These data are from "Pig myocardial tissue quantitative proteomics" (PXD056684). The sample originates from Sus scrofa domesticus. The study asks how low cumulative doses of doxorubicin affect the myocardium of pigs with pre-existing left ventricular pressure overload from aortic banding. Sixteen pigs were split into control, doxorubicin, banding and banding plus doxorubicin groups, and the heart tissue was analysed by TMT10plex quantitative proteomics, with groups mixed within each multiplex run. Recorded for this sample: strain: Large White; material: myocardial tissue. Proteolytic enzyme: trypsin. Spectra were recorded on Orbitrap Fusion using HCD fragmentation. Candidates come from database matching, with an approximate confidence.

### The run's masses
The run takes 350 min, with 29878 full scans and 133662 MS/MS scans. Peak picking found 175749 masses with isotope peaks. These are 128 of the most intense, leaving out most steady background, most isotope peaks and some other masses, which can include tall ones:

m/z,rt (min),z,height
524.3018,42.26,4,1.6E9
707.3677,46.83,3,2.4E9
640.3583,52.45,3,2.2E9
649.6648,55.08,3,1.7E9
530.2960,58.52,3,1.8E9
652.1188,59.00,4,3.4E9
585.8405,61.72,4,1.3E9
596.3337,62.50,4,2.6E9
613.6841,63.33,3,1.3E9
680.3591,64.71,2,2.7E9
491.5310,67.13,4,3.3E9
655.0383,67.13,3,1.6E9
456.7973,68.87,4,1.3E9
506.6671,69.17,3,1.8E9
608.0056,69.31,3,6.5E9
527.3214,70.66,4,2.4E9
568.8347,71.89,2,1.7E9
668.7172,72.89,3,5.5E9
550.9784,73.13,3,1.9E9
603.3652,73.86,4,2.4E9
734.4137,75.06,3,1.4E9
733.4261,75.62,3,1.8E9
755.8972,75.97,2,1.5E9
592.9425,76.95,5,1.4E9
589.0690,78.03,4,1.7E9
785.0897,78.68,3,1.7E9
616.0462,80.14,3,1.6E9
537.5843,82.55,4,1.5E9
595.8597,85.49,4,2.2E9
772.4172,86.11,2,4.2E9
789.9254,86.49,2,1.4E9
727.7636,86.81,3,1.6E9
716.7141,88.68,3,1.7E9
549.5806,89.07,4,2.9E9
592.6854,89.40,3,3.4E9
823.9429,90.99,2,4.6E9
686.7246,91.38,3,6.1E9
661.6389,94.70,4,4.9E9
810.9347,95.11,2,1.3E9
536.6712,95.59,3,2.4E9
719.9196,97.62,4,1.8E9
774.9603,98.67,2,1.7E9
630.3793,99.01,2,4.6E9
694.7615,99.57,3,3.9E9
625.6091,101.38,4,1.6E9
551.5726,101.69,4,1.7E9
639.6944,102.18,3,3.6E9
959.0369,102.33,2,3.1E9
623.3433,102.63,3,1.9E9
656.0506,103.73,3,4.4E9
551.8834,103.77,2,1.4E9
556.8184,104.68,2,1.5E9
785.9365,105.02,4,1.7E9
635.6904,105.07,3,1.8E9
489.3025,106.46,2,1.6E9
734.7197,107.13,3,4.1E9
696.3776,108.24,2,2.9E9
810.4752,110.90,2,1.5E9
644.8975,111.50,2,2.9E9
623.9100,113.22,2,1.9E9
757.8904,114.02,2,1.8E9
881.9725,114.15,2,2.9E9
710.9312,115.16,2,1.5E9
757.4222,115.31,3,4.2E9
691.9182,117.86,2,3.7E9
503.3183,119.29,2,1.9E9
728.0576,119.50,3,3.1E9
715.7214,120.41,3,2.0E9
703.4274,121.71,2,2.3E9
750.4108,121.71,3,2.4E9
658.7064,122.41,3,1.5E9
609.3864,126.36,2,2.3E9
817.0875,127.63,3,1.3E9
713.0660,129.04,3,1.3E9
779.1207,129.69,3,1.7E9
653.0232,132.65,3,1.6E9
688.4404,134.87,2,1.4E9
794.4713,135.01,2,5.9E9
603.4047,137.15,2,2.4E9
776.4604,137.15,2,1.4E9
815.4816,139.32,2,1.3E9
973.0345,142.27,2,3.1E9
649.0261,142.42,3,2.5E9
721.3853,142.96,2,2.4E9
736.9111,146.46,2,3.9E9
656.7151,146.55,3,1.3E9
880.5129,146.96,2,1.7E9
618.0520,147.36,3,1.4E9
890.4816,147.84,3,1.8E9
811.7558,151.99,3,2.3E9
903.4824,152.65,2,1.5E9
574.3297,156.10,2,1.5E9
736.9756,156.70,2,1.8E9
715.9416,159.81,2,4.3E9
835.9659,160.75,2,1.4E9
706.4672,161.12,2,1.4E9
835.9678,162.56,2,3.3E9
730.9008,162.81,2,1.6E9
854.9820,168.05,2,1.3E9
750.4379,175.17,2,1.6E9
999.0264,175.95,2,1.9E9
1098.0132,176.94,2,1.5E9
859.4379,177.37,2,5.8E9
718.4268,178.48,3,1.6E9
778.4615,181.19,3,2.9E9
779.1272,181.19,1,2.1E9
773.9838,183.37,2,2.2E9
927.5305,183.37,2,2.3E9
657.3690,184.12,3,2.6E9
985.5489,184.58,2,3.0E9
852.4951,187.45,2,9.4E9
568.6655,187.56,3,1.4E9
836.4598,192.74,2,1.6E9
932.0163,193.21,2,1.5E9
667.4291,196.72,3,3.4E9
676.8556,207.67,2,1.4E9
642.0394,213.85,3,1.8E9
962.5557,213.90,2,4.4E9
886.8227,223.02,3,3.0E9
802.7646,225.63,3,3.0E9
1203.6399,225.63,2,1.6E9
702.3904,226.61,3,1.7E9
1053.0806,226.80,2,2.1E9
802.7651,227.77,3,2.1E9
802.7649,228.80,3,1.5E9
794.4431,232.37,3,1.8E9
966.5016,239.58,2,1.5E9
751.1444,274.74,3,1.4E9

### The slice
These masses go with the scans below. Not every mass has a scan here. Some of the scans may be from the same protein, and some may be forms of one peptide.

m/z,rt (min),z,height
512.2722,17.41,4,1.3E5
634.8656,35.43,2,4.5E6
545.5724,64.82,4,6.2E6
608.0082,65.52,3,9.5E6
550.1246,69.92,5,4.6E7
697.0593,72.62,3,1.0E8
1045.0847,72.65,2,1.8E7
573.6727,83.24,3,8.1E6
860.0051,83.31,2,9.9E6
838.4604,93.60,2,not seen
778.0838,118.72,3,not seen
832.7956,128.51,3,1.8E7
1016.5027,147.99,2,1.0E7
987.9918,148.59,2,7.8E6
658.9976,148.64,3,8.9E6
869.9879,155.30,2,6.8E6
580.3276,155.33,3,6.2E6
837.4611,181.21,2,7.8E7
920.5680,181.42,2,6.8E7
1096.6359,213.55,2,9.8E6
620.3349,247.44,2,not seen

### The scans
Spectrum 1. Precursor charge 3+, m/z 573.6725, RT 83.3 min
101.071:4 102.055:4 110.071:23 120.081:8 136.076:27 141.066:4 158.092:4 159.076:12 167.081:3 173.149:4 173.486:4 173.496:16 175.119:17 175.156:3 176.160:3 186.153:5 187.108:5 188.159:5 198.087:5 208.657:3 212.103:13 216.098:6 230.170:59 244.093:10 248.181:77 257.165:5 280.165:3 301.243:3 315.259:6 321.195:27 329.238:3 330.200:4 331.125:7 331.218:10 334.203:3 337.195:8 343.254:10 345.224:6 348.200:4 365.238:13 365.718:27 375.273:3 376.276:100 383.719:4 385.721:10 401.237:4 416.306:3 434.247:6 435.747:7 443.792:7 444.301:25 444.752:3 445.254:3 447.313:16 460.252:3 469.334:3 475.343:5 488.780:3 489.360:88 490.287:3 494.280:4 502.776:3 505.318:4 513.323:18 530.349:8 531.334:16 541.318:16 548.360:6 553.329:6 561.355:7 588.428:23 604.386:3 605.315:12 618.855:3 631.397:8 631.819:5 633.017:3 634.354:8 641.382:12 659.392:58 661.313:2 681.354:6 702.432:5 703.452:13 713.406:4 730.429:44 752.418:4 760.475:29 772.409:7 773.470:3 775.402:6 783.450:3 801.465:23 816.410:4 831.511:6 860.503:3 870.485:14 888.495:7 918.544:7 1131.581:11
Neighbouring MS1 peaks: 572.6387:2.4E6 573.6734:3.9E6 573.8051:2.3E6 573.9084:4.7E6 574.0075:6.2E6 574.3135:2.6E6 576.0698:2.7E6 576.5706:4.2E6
What each peak is: y1 at 376.276, y2 at 489.360, cleaved tag at 230.170, b4 at 659.392, b5 at 730.429, y5 at 760.475, b2 at 444.301, b6 at 801.465, y3 at 588.428, b3-H2O at 513.323, b3 at 531.334, b7-H2O at 870.485, y4 at 703.452, b4-H2O at 641.382, AS internal at 159.076, b10 at 1131.581, AGD internal at 244.093, b1 at 331.218, a4 at 631.397, SAGD internal at 331.125, y7 at 918.544, b7 at 888.495, y6 at 831.511, SQ internal at 216.098, SQ-H2O internal at 198.087, a5 at 702.432, b5-NH3 at 713.406, imm(Q) at 101.071, AS-H2O internal at 141.066, a6 at 773.470, b6-H2O at 783.450, a2 at 416.306, a7 at 860.503
Rank 1: [TMT6plex]-TISQAASAGDVIK[TMT6plex]
Probability: 0.99
Competing matches: none

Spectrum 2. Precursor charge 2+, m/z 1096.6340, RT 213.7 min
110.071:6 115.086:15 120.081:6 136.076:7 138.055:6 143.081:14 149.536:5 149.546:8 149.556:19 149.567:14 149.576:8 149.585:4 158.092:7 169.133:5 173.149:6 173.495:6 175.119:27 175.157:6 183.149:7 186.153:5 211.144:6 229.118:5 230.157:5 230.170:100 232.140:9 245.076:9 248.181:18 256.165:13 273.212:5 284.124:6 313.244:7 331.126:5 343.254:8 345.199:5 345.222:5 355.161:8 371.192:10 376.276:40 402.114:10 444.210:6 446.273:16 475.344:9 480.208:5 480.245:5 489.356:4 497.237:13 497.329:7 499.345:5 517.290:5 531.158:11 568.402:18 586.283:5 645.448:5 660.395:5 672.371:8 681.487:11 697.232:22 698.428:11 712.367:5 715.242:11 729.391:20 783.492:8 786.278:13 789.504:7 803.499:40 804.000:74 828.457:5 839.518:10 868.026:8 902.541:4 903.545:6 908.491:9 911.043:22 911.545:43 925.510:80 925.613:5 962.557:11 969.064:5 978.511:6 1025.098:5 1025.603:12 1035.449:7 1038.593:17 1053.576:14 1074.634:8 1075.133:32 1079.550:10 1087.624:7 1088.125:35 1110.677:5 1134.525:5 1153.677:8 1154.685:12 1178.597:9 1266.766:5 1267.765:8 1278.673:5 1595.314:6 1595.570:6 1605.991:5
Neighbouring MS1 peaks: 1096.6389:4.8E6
What each peak is: no ion series assigned
Rank 1: unidentified

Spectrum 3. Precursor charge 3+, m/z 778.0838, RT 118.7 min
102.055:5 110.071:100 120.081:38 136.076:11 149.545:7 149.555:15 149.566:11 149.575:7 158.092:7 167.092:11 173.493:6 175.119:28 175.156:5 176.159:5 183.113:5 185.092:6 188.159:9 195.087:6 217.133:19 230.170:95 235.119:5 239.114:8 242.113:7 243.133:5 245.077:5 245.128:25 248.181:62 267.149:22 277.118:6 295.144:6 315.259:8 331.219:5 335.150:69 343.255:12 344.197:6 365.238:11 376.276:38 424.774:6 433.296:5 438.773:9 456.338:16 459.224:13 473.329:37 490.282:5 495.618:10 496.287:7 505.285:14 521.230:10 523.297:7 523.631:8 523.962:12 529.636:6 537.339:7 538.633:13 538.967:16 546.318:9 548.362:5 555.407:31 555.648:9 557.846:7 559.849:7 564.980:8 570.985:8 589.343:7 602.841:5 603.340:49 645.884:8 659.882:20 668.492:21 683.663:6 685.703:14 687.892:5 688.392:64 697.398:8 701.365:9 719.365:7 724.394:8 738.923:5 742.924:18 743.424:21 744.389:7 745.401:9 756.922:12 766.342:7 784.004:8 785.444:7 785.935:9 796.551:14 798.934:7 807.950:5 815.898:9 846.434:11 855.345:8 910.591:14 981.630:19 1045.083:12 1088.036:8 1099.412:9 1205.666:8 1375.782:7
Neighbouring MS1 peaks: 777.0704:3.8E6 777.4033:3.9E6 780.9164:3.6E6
What each peak is: imm(H) at 110.071, cleaved tag at 230.170, b10²⁺ at 688.392, b8²⁺ at 603.340, imm(F) at 120.081, b9²⁺ at 659.882, PFVD internal at 459.224, b11²⁺ at 756.922, b7²⁺ at 546.318, b4²⁺ at 438.773, b8 at 1205.666, y6 at 719.365, b10 at 1375.782, b12-NH3²⁺ at 798.934, PFV internal at 344.197, imm(E) at 102.055, y2-H2O at 243.133
Rank 1: [TMT6plex]-K[TMT6plex]SMAASGNLGHTPFVDEL
Probability: 0.90
Competing matches: none

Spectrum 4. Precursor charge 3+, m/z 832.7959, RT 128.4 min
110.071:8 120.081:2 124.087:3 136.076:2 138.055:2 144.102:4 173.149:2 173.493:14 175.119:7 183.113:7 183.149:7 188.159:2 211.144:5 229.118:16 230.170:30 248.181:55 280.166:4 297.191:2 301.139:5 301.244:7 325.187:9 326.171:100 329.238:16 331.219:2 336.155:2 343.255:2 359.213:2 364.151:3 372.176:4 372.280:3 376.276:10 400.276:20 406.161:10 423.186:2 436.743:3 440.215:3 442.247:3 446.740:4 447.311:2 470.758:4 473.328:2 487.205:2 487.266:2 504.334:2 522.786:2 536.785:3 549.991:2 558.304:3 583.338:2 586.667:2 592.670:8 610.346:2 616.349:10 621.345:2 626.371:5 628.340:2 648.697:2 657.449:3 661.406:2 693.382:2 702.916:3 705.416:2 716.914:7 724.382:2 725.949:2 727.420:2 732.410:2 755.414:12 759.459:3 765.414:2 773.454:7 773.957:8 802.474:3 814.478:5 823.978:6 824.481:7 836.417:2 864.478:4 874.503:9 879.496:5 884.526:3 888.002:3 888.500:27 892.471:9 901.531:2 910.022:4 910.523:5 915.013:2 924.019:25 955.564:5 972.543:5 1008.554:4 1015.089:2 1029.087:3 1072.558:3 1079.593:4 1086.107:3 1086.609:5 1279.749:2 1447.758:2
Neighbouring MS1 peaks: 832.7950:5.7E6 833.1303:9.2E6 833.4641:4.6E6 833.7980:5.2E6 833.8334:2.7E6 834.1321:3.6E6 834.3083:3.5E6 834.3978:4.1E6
What each peak is: no ion series assigned
Rank 1: unassigned

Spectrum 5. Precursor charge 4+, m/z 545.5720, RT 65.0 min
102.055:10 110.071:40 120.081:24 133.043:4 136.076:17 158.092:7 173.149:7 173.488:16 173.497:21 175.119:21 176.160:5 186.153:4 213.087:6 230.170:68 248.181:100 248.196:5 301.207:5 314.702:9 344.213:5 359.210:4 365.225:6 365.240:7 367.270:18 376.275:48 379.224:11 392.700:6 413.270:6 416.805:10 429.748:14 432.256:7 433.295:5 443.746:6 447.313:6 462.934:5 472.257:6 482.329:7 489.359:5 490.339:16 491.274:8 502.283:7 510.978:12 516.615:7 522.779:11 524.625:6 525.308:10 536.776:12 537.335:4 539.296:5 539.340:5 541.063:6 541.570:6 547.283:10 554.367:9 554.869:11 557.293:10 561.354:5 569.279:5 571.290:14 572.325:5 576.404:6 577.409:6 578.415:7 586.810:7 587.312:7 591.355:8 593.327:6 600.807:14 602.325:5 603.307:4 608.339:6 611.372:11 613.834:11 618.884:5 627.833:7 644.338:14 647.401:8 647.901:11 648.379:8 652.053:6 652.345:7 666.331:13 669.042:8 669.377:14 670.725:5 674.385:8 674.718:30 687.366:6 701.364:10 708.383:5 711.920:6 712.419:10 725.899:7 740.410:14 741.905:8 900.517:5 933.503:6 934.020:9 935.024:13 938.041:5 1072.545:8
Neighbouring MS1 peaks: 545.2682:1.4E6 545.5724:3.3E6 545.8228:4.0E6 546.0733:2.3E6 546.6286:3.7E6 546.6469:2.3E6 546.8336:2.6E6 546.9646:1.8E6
What each peak is: cleaved tag at 230.170, y1 at 376.275, imm(F) at 120.081, y2²⁺ at 367.270, y4²⁺ at 490.339, b8²⁺ at 600.807, b4-NH3 at 740.410, b7²⁺ at 536.776, b3-NH3 at 611.372, b4²⁺ at 379.224, y5²⁺ isotope at 554.869, y7²⁺ isotope at 647.901, y3²⁺ at 416.805, y8²⁺ isotope at 712.419, imm(E) at 102.055, y5²⁺ at 554.367, b3²⁺ at 314.702, y7²⁺ at 647.401, b7 at 1072.545, b2-NH3 at 482.329, b5²⁺ at 443.746, y8²⁺ at 711.920, b6²⁺ at 472.257, y6²⁺ at 618.884
Rank 1: [TMT6plex]-RLEEEGEQFVK[TMT6plex]K[TMT6plex]
Probability: 0.99
Competing matches: none

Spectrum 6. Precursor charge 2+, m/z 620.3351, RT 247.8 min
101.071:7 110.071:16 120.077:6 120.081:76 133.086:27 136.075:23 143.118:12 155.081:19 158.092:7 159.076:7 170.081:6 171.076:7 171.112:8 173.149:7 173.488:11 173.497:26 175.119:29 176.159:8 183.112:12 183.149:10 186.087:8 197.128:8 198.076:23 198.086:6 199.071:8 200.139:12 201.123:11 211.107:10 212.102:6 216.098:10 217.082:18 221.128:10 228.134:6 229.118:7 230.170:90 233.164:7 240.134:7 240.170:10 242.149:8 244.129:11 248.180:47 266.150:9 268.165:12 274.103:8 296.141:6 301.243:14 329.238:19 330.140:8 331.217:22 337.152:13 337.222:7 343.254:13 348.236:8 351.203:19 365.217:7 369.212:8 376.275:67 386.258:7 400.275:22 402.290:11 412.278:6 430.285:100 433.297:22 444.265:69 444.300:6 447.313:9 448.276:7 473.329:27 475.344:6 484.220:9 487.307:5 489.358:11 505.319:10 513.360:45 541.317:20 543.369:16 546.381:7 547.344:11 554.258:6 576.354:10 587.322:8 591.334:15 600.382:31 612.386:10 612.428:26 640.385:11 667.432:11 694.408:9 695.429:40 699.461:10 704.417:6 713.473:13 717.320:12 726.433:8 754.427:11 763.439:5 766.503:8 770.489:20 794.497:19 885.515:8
What each peak is: no ion series assigned
Rank 1: unassigned

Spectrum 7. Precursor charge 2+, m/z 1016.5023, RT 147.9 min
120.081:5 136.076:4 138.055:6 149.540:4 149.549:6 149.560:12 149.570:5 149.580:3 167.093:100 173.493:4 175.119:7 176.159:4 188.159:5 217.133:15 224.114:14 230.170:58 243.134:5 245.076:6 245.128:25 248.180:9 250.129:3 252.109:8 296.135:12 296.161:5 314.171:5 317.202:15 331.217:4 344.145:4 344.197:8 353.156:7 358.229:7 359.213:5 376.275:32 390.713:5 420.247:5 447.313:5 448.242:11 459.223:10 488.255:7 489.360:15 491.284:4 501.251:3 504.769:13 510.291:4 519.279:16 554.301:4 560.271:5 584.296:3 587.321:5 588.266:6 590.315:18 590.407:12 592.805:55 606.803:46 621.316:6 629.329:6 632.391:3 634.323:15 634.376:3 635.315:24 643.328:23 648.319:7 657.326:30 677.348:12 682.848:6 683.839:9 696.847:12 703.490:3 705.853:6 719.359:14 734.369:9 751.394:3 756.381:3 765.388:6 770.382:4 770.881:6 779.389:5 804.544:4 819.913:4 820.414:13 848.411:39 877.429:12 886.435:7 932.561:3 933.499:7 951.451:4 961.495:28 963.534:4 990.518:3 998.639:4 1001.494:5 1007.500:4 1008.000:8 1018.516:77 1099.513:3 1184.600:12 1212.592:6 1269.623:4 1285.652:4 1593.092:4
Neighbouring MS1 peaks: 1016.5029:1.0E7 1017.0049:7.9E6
What each peak is: b9 at 1018.516, cleaved tag at 230.170, y10²⁺ at 592.805, b10²⁺ at 606.803, b7 at 848.411, b11²⁺ at 657.326, b8 at 961.495, PF internal at 245.128, b4 at 590.315, b3 at 519.279, PF-CO internal at 217.133, b1 at 317.202, y6 at 719.359, GH[Carbamidomethyl]-CO internal at 224.114, y7 at 820.414, b15-H2O²⁺ at 877.429, y10 at 1184.600, b12-H2O²⁺ at 696.847, b5 at 677.348, H[Carbamidomethyl]T internal at 296.135, b2 at 448.242, PFVD internal at 459.223, b6 at 734.369, GH[Carbamidomethyl] internal at 252.109, precursor-H2O²⁺ isotope at 1008.000, PFV internal at 344.197, a8 at 933.499, b11-H2O²⁺ at 648.319, b15²⁺ at 886.435, GH[Carbamidomethyl]T internal at 353.156, DE internal at 245.076, b13-H2O²⁺ isotope at 770.881, b10 at 1212.592, PFVDE internal at 588.266, b12²⁺ at 705.853, a2 at 420.247, imm(F) at 120.081, b13²⁺ at 779.389, b9-NH3 at 1001.494, y2-H2O at 243.134, precursor-H2O²⁺ at 1007.500, a3 at 491.284, b13-H2O²⁺ at 770.382, b14-H2O²⁺ at 819.913, VDE internal at 344.145, a9 at 990.518
Rank 1: [TMT6plex]-SMAASGNLGH[Carbamidomethyl]TPFVDEL
Probability: 0.90
Competing matches: none

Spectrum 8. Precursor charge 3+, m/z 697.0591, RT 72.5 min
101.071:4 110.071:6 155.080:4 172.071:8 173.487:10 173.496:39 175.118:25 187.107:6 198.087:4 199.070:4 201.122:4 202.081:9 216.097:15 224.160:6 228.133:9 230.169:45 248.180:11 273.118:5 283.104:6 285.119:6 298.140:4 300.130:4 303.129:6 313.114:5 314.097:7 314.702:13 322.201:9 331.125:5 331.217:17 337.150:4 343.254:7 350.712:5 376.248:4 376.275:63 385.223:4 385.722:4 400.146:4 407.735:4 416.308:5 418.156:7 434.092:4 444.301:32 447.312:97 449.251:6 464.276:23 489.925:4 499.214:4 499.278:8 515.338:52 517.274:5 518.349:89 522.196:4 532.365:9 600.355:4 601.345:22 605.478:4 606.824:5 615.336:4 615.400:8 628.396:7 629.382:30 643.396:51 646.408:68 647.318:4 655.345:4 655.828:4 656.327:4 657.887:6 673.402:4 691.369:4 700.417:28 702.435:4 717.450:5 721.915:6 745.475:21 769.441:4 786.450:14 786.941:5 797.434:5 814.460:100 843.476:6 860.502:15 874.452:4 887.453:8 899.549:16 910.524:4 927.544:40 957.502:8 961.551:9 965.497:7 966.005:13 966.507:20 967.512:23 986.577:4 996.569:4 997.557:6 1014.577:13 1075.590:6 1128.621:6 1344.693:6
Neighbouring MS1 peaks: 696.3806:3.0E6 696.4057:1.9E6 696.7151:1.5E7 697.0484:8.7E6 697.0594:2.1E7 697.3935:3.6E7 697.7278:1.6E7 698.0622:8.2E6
What each peak is: b6 at 814.460, y2 at 447.312, y3 at 518.349, y4 at 646.408, y1 at 376.275, b3 at 515.338, b4 at 643.396, cleaved tag at 230.169, b7 at 927.544, b2 at 444.301, y4-NH3 at 629.382, b5 at 700.417, y5 at 745.475, b1 at 331.217, a7 at 899.549, NT internal at 216.097, y6 at 860.502, b8 at 1014.577, NL internal at 228.133, y7 at 961.551, SN internal at 202.081, GN internal at 172.071, a4 at 615.400, SNTD internal at 418.156, y4-H2O at 628.396, b9 at 1128.621, y6-NH3 at 843.476, y8 at 1075.590, SNT internal at 303.129, b8-NH3 at 997.557, b11 at 1344.693, SNT-H2O internal at 285.119, y2²⁺ at 224.160, NTD-H2O internal at 313.114, a2 at 416.308, NTD internal at 331.125, b6-NH3 at 797.434, a8 at 986.577, imm(Q) at 101.071, NT-H2O internal at 198.087, QGN internal at 300.130, b8-H2O at 996.569, LS internal at 201.122, b7-NH3 at 910.524
Rank 1: [TMT6plex]-TIAQGNLSNTDVQAAK[TMT6plex]
Probability: 0.99
Competing matches: none

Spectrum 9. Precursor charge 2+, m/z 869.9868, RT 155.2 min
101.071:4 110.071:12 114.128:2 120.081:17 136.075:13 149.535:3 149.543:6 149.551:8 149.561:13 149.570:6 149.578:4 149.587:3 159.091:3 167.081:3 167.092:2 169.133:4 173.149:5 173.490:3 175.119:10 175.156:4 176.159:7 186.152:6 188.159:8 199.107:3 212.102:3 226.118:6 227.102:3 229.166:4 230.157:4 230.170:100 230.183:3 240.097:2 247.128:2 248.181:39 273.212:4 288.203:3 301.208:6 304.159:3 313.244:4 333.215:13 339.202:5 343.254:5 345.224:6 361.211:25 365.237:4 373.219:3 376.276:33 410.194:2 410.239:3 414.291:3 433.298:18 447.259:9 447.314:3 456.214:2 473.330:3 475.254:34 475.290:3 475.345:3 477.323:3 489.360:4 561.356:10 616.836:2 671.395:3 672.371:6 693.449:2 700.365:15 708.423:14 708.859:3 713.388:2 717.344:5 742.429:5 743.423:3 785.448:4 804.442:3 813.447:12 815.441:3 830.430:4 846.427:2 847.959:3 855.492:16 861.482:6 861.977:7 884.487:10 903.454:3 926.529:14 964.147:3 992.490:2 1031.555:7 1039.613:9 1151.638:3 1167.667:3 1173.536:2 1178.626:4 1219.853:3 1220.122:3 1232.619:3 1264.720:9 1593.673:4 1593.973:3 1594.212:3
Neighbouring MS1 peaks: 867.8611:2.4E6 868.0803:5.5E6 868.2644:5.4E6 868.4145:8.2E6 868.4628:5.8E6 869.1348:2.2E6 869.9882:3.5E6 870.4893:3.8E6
What each peak is: cleaved tag at 230.170, b2 at 475.254, y1 at 376.276, b1 at 361.211, y2 at 433.298, imm(F) at 120.081, y5 at 855.492, b4 at 700.365, y4 at 708.423, y6 at 926.529, a1 at 333.215, b5 at 813.447, b6 at 884.487, y3 at 561.356, y7 at 1039.613, y9 at 1264.720, a2 at 447.259, b7 at 1031.555, precursor-NH3²⁺ isotope at 861.977, a4 at 672.371, precursor-NH3²⁺ at 861.482, PQL internal at 339.202, imm(Q) at 101.071, a5 at 785.448, b8 at 1178.626, PQLA internal at 410.239, y8 at 1167.667
Rank 1: [TMT6plex]-MNPQLAFFQGK[TMT6plex]
Probability: 0.99
Competing matches: none

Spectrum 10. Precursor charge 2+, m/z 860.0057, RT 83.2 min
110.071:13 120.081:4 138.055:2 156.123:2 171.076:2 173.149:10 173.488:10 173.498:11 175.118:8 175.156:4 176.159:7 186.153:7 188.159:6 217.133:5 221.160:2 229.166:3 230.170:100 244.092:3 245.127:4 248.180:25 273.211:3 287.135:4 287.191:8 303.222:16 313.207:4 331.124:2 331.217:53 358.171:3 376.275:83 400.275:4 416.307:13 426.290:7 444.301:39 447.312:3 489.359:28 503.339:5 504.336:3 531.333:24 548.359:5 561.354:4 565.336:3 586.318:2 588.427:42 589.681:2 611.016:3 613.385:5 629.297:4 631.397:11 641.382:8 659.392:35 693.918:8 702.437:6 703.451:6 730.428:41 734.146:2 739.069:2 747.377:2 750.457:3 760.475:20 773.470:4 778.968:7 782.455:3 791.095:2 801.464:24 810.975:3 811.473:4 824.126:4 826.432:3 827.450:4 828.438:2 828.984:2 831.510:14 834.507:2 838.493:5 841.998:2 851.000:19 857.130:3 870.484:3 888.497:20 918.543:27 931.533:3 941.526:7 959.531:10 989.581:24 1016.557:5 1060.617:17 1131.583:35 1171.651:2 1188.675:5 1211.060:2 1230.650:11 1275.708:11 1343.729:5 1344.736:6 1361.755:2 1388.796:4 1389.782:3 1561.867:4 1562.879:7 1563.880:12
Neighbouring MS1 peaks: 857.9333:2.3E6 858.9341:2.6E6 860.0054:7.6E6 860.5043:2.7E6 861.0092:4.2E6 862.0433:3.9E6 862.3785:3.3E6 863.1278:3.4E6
Same neutral mass as scan 1, at another charge and at about the same time. Recurring here: scan 1's b10, y1, y2, y3, y4, y5, y6 and y7.
What each peak is: cleaved tag at 230.170, y1 at 376.275, b1 at 331.217, y3 at 588.427, b5 at 730.428, b2 at 444.301, b10 at 1131.583, b4 at 659.392, y2 at 489.359, y7 at 918.543, b3 at 531.333, b6 at 801.464, y8 at 989.581, y5 at 760.475, b7 at 888.497, precursor-H2O²⁺ at 851.000, y9 at 1060.617, a1 at 303.222, y6 at 831.510, a2 at 416.307, y11 at 1275.708, b11 at 1230.650, a4 at 631.397, b8 at 959.531, b4-H2O at 641.382, b2-H2O at 426.290, b8-H2O at 941.526, y4 at 703.451, b12 isotope at 1344.736, a5 at 702.437, b12 at 1343.729, b9 at 1016.557, a3 at 503.339, y10 at 1188.675, SQA internal at 287.135, y12 at 1388.796, a6 at 773.470, SQAA internal at 358.171, a8 at 931.533, AGD internal at 244.092, b7-H2O at 870.484, y10-NH3 at 1171.651, SAGD internal at 331.124
Rank 1: [TMT6plex]-TISQAASAGDVIK[TMT6plex]
Probability: 0.99
Competing matches: none

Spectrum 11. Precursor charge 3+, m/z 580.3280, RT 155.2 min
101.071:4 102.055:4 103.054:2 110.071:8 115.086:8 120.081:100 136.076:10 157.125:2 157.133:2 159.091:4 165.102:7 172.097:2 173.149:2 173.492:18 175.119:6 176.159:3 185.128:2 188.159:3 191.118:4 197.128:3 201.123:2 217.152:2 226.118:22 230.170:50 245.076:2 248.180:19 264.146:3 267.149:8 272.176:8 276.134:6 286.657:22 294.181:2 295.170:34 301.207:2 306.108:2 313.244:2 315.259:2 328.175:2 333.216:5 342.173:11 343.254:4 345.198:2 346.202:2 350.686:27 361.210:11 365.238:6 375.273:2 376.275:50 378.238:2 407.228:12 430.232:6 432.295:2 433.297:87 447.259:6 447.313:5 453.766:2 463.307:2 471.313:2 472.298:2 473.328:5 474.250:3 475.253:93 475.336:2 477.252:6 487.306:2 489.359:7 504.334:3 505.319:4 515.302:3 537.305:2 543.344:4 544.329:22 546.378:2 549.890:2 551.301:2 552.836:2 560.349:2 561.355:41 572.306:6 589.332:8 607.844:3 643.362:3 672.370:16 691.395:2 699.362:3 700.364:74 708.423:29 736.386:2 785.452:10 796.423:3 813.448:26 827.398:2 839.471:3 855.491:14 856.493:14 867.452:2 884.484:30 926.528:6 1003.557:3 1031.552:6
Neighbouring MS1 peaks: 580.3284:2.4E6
Same neutral mass as scan 9, in a different charge state and at about the same time. The peaks in common include that scan's b6, b7, y1, y2, y3, y4, y5 and y6.
What each peak is: imm(F) at 120.081, b2 at 475.253, y2 at 433.297, b4 at 700.364, y1 at 376.275, cleaved tag at 230.170, y3 at 561.355, b6 at 884.484, y4 at 708.423, b5 at 813.448, PQ internal at 226.118, y3-NH3 at 544.329, a4 at 672.370, a6 at 856.493, y5 at 855.491, b1 at 361.210, a5 at 785.452, y6 at 926.528, a2 at 447.259, b7 at 1031.552, FQ internal at 276.134, b3 at 572.306, a1 at 333.216, y3-H2O at 543.344, imm(Q) at 101.071, a7 at 1003.557, b5-NH3 at 796.423, y4-NH3²⁺ at 346.202, y2²⁺ at 217.152, b6-NH3 at 867.452, LA internal at 185.128, y4-NH3 at 691.395, LA-CO internal at 157.133
Rank 1: [TMT6plex]-MNPQLAFFQGK[TMT6plex]
Probability: 0.99
Competing matches: none

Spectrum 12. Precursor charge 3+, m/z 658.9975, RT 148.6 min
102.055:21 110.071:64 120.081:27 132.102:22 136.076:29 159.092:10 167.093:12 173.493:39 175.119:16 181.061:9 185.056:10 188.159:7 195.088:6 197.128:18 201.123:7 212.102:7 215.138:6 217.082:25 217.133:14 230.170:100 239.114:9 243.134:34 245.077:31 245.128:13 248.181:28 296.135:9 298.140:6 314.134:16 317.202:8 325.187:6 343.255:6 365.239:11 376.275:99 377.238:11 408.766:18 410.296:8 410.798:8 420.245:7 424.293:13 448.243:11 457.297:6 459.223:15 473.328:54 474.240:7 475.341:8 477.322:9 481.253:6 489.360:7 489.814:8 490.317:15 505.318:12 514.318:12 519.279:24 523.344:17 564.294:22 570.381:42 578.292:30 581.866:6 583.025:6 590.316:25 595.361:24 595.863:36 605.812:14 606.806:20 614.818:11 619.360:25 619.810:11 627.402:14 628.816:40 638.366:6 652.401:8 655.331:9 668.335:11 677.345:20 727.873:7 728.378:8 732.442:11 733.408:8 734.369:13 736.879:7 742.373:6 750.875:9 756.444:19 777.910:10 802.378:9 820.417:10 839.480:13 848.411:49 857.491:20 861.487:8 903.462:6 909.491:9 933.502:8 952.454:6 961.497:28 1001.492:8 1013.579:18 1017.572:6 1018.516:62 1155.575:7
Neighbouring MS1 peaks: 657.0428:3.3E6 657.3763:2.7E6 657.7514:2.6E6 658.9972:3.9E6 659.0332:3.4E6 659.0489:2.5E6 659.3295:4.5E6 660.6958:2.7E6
Compared with scan 7, this peptide measures about 57.02 Da lighter. Recurring here: scan 7's b2, b3, b4, b5, b6, b7, b8 and b9. Shifted by that mass, divided by the ion's charge: scan 7's b10 to 1155.575, b10²⁺ to 578.292, b11²⁺ to 628.816, b13²⁺ to 750.875, y10²⁺ to 564.294.
What each peak is: cleaved tag at 230.170, imm(H) at 110.071, b9 at 1018.516, b7 at 848.411, b11²⁺ at 628.816, y2-H2O at 243.134, b10²⁺ at 578.292, b8 at 961.497, imm(F) at 120.081, b4 at 590.316, b3 at 519.279, y10²⁺ at 564.294, y1 at 132.102, imm(E) at 102.055, b5 at 677.345, PFVD internal at 459.223, b6 at 734.369, b11-H2O²⁺ at 619.810, b2 at 448.243, b12-H2O²⁺ at 668.335, a7 at 820.417, b13²⁺ at 750.875, GHT internal at 296.135, b1 at 317.202, b9-NH3 at 1001.492, a8 at 933.502, b10 at 1155.575, a2 at 420.245
Rank 1: [TMT6plex]-SMAASGNLGHTPFVDEL
Probability: 0.99
Competing matches: none

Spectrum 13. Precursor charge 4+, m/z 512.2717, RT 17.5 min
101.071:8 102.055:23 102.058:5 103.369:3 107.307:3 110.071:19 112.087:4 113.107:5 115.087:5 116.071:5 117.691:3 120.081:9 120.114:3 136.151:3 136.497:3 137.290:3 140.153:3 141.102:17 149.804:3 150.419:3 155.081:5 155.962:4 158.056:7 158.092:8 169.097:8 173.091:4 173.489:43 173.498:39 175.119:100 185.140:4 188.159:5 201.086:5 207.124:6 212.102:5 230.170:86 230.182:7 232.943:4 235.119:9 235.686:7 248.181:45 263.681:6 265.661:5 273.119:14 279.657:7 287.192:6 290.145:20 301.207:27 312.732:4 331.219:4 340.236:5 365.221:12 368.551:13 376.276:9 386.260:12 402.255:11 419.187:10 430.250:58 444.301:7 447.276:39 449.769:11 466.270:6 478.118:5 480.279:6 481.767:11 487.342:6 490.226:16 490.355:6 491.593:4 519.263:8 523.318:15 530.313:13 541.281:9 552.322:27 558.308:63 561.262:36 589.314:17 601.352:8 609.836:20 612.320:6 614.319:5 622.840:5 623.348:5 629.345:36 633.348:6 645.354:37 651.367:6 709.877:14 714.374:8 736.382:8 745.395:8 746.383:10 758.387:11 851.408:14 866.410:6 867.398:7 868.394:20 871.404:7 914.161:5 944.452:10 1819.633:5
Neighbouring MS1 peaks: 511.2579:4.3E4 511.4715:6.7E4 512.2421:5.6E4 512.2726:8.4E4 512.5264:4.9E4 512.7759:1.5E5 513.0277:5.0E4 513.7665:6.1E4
What each peak is: no ion series assigned
Rank 1: no peptide assigned

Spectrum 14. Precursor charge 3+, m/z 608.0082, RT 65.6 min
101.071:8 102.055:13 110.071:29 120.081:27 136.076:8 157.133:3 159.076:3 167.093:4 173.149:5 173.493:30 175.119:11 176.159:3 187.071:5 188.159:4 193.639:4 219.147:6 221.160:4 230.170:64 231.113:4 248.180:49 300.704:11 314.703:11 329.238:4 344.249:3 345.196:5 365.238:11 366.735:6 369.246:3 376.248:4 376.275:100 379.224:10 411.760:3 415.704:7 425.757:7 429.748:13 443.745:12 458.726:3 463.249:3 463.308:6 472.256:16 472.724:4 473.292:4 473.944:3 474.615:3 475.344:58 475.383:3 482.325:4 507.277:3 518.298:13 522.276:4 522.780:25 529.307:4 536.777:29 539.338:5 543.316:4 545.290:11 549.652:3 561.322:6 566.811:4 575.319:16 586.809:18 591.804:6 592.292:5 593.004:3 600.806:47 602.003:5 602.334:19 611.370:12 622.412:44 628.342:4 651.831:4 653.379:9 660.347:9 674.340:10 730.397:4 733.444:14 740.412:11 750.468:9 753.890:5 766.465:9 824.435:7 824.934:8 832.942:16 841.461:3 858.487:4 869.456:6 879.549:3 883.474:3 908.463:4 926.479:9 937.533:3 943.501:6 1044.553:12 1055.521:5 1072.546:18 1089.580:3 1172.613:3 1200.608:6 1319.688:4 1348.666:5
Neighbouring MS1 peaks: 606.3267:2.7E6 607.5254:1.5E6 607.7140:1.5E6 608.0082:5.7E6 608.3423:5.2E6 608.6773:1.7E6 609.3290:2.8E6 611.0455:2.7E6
Against scan 5, this peptide measures about 357.26 Da lighter. Recurring here: scan 5's b3²⁺, b4²⁺, b5²⁺, b6²⁺, b7, b7²⁺, b8²⁺ and y1.
What each peak is: y1 at 376.275, cleaved tag at 230.170, y2 at 475.344, b8²⁺ at 600.806, y3 at 622.412, b7²⁺ at 536.777, imm(F) at 120.081, precursor-NH3³⁺ at 602.334, b7 at 1072.546, b6²⁺ at 472.256, y4-NH3 at 733.444, imm(E) at 102.055, b5²⁺ at 443.745, b3-NH3 at 611.370, a7 at 1044.553, b3²⁺ at 314.703, b4-NH3 at 740.412, b9²⁺ at 674.340, b4²⁺ at 379.224, b6-NH3 at 926.479, y4 at 750.468, imm(Q) at 101.071, b8-H2O²⁺ at 591.804, b8 at 1200.608, b6 at 943.501, b5-NH3 at 869.456, EG internal at 187.071, precursor-H2O³⁺ at 602.003, b8-NH3²⁺ at 592.292, b7-NH3 at 1055.521, b2-NH3 at 482.325, b1²⁺ at 193.639, a8 at 1172.613, b6-H2O²⁺ at 463.249, EG-CO internal at 159.076
Rank 1: [TMT6plex]-RLEEEGEQFVK[TMT6plex]
Probability: 0.99
Competing matches: none

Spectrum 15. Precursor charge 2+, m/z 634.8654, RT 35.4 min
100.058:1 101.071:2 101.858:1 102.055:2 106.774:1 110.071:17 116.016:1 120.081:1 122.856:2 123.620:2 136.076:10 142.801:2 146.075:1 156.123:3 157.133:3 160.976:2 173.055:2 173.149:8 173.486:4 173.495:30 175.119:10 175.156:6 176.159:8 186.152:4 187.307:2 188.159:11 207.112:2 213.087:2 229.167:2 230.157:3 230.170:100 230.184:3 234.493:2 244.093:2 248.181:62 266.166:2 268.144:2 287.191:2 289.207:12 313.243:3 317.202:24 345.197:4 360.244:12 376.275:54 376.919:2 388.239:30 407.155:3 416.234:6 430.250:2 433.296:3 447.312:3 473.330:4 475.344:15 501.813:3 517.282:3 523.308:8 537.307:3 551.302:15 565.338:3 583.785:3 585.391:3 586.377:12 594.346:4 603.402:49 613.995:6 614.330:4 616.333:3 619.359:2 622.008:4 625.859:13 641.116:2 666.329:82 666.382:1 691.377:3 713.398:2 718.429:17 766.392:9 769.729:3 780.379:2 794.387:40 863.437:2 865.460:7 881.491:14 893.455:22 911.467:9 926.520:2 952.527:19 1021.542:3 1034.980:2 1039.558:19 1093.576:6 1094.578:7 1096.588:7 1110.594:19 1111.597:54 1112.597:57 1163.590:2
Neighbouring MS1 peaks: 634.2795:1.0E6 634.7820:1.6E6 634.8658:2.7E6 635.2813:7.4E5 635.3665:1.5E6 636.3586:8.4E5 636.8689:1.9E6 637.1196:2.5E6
What each peak is: cleaved tag at 230.170, b4 at 666.329, y1 at 376.275, y3 at 603.402, b5 at 794.387, b2 at 388.239, b1 at 317.202, b6 at 893.455, y6 at 952.527, y4 at 718.429, b3 at 551.302, y2 at 475.344, y5 at 881.491, precursor-H2O²⁺ at 625.859, y3-NH3 at 586.377, a1 at 289.207, a2 at 360.244, imm(Y) at 136.076, a5 at 766.392, a3 at 523.308, a6 at 865.460, y3-H2O at 585.391, YDQ internal at 407.155, imm(Q) at 101.071, DQ internal at 244.093
Rank 1: [TMT6plex]-SAYDQVK[TMT6plex]
Probability: 0.99
Competing matches: none

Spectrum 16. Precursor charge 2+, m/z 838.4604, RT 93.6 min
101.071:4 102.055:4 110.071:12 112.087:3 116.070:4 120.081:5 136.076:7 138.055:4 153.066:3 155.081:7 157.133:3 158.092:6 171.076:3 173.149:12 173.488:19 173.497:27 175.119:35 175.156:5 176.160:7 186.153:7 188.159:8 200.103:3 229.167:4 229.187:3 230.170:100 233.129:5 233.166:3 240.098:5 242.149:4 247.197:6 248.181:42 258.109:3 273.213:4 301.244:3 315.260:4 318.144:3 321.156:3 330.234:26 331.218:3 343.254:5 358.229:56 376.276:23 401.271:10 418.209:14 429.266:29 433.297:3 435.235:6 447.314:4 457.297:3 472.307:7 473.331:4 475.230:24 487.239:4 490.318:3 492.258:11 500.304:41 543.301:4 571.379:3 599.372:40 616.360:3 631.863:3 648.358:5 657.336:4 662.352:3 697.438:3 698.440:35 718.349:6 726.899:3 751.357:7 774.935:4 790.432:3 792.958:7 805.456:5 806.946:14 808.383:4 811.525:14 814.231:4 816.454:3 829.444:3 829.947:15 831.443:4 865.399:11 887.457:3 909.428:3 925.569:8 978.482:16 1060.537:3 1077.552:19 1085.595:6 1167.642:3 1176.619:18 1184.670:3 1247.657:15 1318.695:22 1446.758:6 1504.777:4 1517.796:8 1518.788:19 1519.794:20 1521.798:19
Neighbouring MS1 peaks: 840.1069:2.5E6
What each peak is: cleaved tag at 230.170, b1 at 358.229, b3 at 500.304, b4 at 599.372, b5 at 698.440, y1 at 175.119, b2 at 429.266, a1 at 330.234, y4-NH3 at 475.230, y12 at 1318.695, y9 at 1077.552, y10 at 1176.619, y8 at 978.482, precursor-NH3²⁺ at 829.947, y11 at 1247.657, b6 at 811.525, y3-NH3 at 418.209, y7 at 865.399, y4 at 492.258, a2 at 401.271, b7 at 925.569, imm(Y) at 136.076, a3 at 472.307, y6 at 751.357, GP internal at 155.081, y3 at 435.235, b8 at 1085.595, y1-NH3 at 158.092, imm(Q) at 101.071, AAV internal at 242.149, GPY internal at 318.144, b9 at 1184.670, a4 at 571.379, imm(R-NH3) at 112.087, y2-NH3 at 321.156, b9-NH3 at 1167.642
Rank 1: [TMT6plex]-QAAVVLNC[Carbamidomethyl]VGPYR
Probability: 0.99
Competing matches: none

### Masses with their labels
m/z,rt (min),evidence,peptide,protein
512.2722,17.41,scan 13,unassigned,-
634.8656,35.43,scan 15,[TMT6plex]-SAYDQVK[TMT6plex],"Cytochrome b-c1 complex subunit 2, mitochondrial (A0A480ZC83)"
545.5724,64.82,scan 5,[TMT6plex]-RLEEEGEQFVK[TMT6plex]K[TMT6plex],Sterol carrier protein 2 (A0A8D1WGQ6)
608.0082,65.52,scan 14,[TMT6plex]-RLEEEGEQFVK[TMT6plex],Sterol carrier protein 2 (A0A8D1WGQ6)
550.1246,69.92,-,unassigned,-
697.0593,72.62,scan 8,[TMT6plex]-TIAQGNLSNTDVQAAK[TMT6plex],"Cytochrome b-c1 complex subunit 2, mitochondrial (A0A480ZC83)"
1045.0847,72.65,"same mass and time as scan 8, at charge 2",[TMT6plex]-TIAQGNLSNTDVQAAK[TMT6plex],"Cytochrome b-c1 complex subunit 2, mitochondrial (A0A480ZC83)"
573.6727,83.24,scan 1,[TMT6plex]-TISQAASAGDVIK[TMT6plex],"Cytochrome b-c1 complex subunit 2, mitochondrial (A0A480ZC83)"
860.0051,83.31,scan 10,[TMT6plex]-TISQAASAGDVIK[TMT6plex],"Cytochrome b-c1 complex subunit 2, mitochondrial (A0A480ZC83)"
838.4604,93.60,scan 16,[TMT6plex]-QAAVVLNC[Carbamidomethyl]VGPYR,SCCPDH
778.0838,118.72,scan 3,[TMT6plex]-K[TMT6plex]SMAASGNLGHTPFVDEL,"Cytochrome b-c1 complex subunit 2, mitochondrial (A0A480ZC83)"
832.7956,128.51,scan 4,unassigned,-
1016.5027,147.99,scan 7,[TMT6plex]-SMAASGNLGH[Carbamidomethyl]TPFVDEL,"Cytochrome b-c1 complex subunit 2, mitochondrial (A0A480ZC83)"
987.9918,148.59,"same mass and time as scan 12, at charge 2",[TMT6plex]-SMAASGNLGHTPFVDEL,"Cytochrome b-c1 complex subunit 2, mitochondrial (A0A480ZC83)"
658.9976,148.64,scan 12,[TMT6plex]-SMAASGNLGHTPFVDEL,"Cytochrome b-c1 complex subunit 2, mitochondrial (A0A480ZC83)"
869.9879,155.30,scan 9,[TMT6plex]-MNPQLAFFQGK[TMT6plex],Sterol carrier protein 2 (A0A8D1WGQ6)
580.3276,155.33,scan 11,[TMT6plex]-MNPQLAFFQGK[TMT6plex],Sterol carrier protein 2 (A0A8D1WGQ6)
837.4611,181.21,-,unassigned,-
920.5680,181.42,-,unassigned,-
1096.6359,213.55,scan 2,unassigned,-
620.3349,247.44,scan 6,unassigned,-

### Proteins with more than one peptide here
- Scans 1, 3, 7, 8, 10, 12 and 15: 5 peptides of Cytochrome b-c1 complex subunit 2, mitochondrial (A0A480ZC83). These scans cover residues 343-378 and 439-456 of its 456 residues.
- Scans 5, 9, 11 and 14: 3 peptides of Sterol carrier protein 2 (A0A8D1WGQ6). These scans cover residues 541-552 and 610-620 of its 645 residues.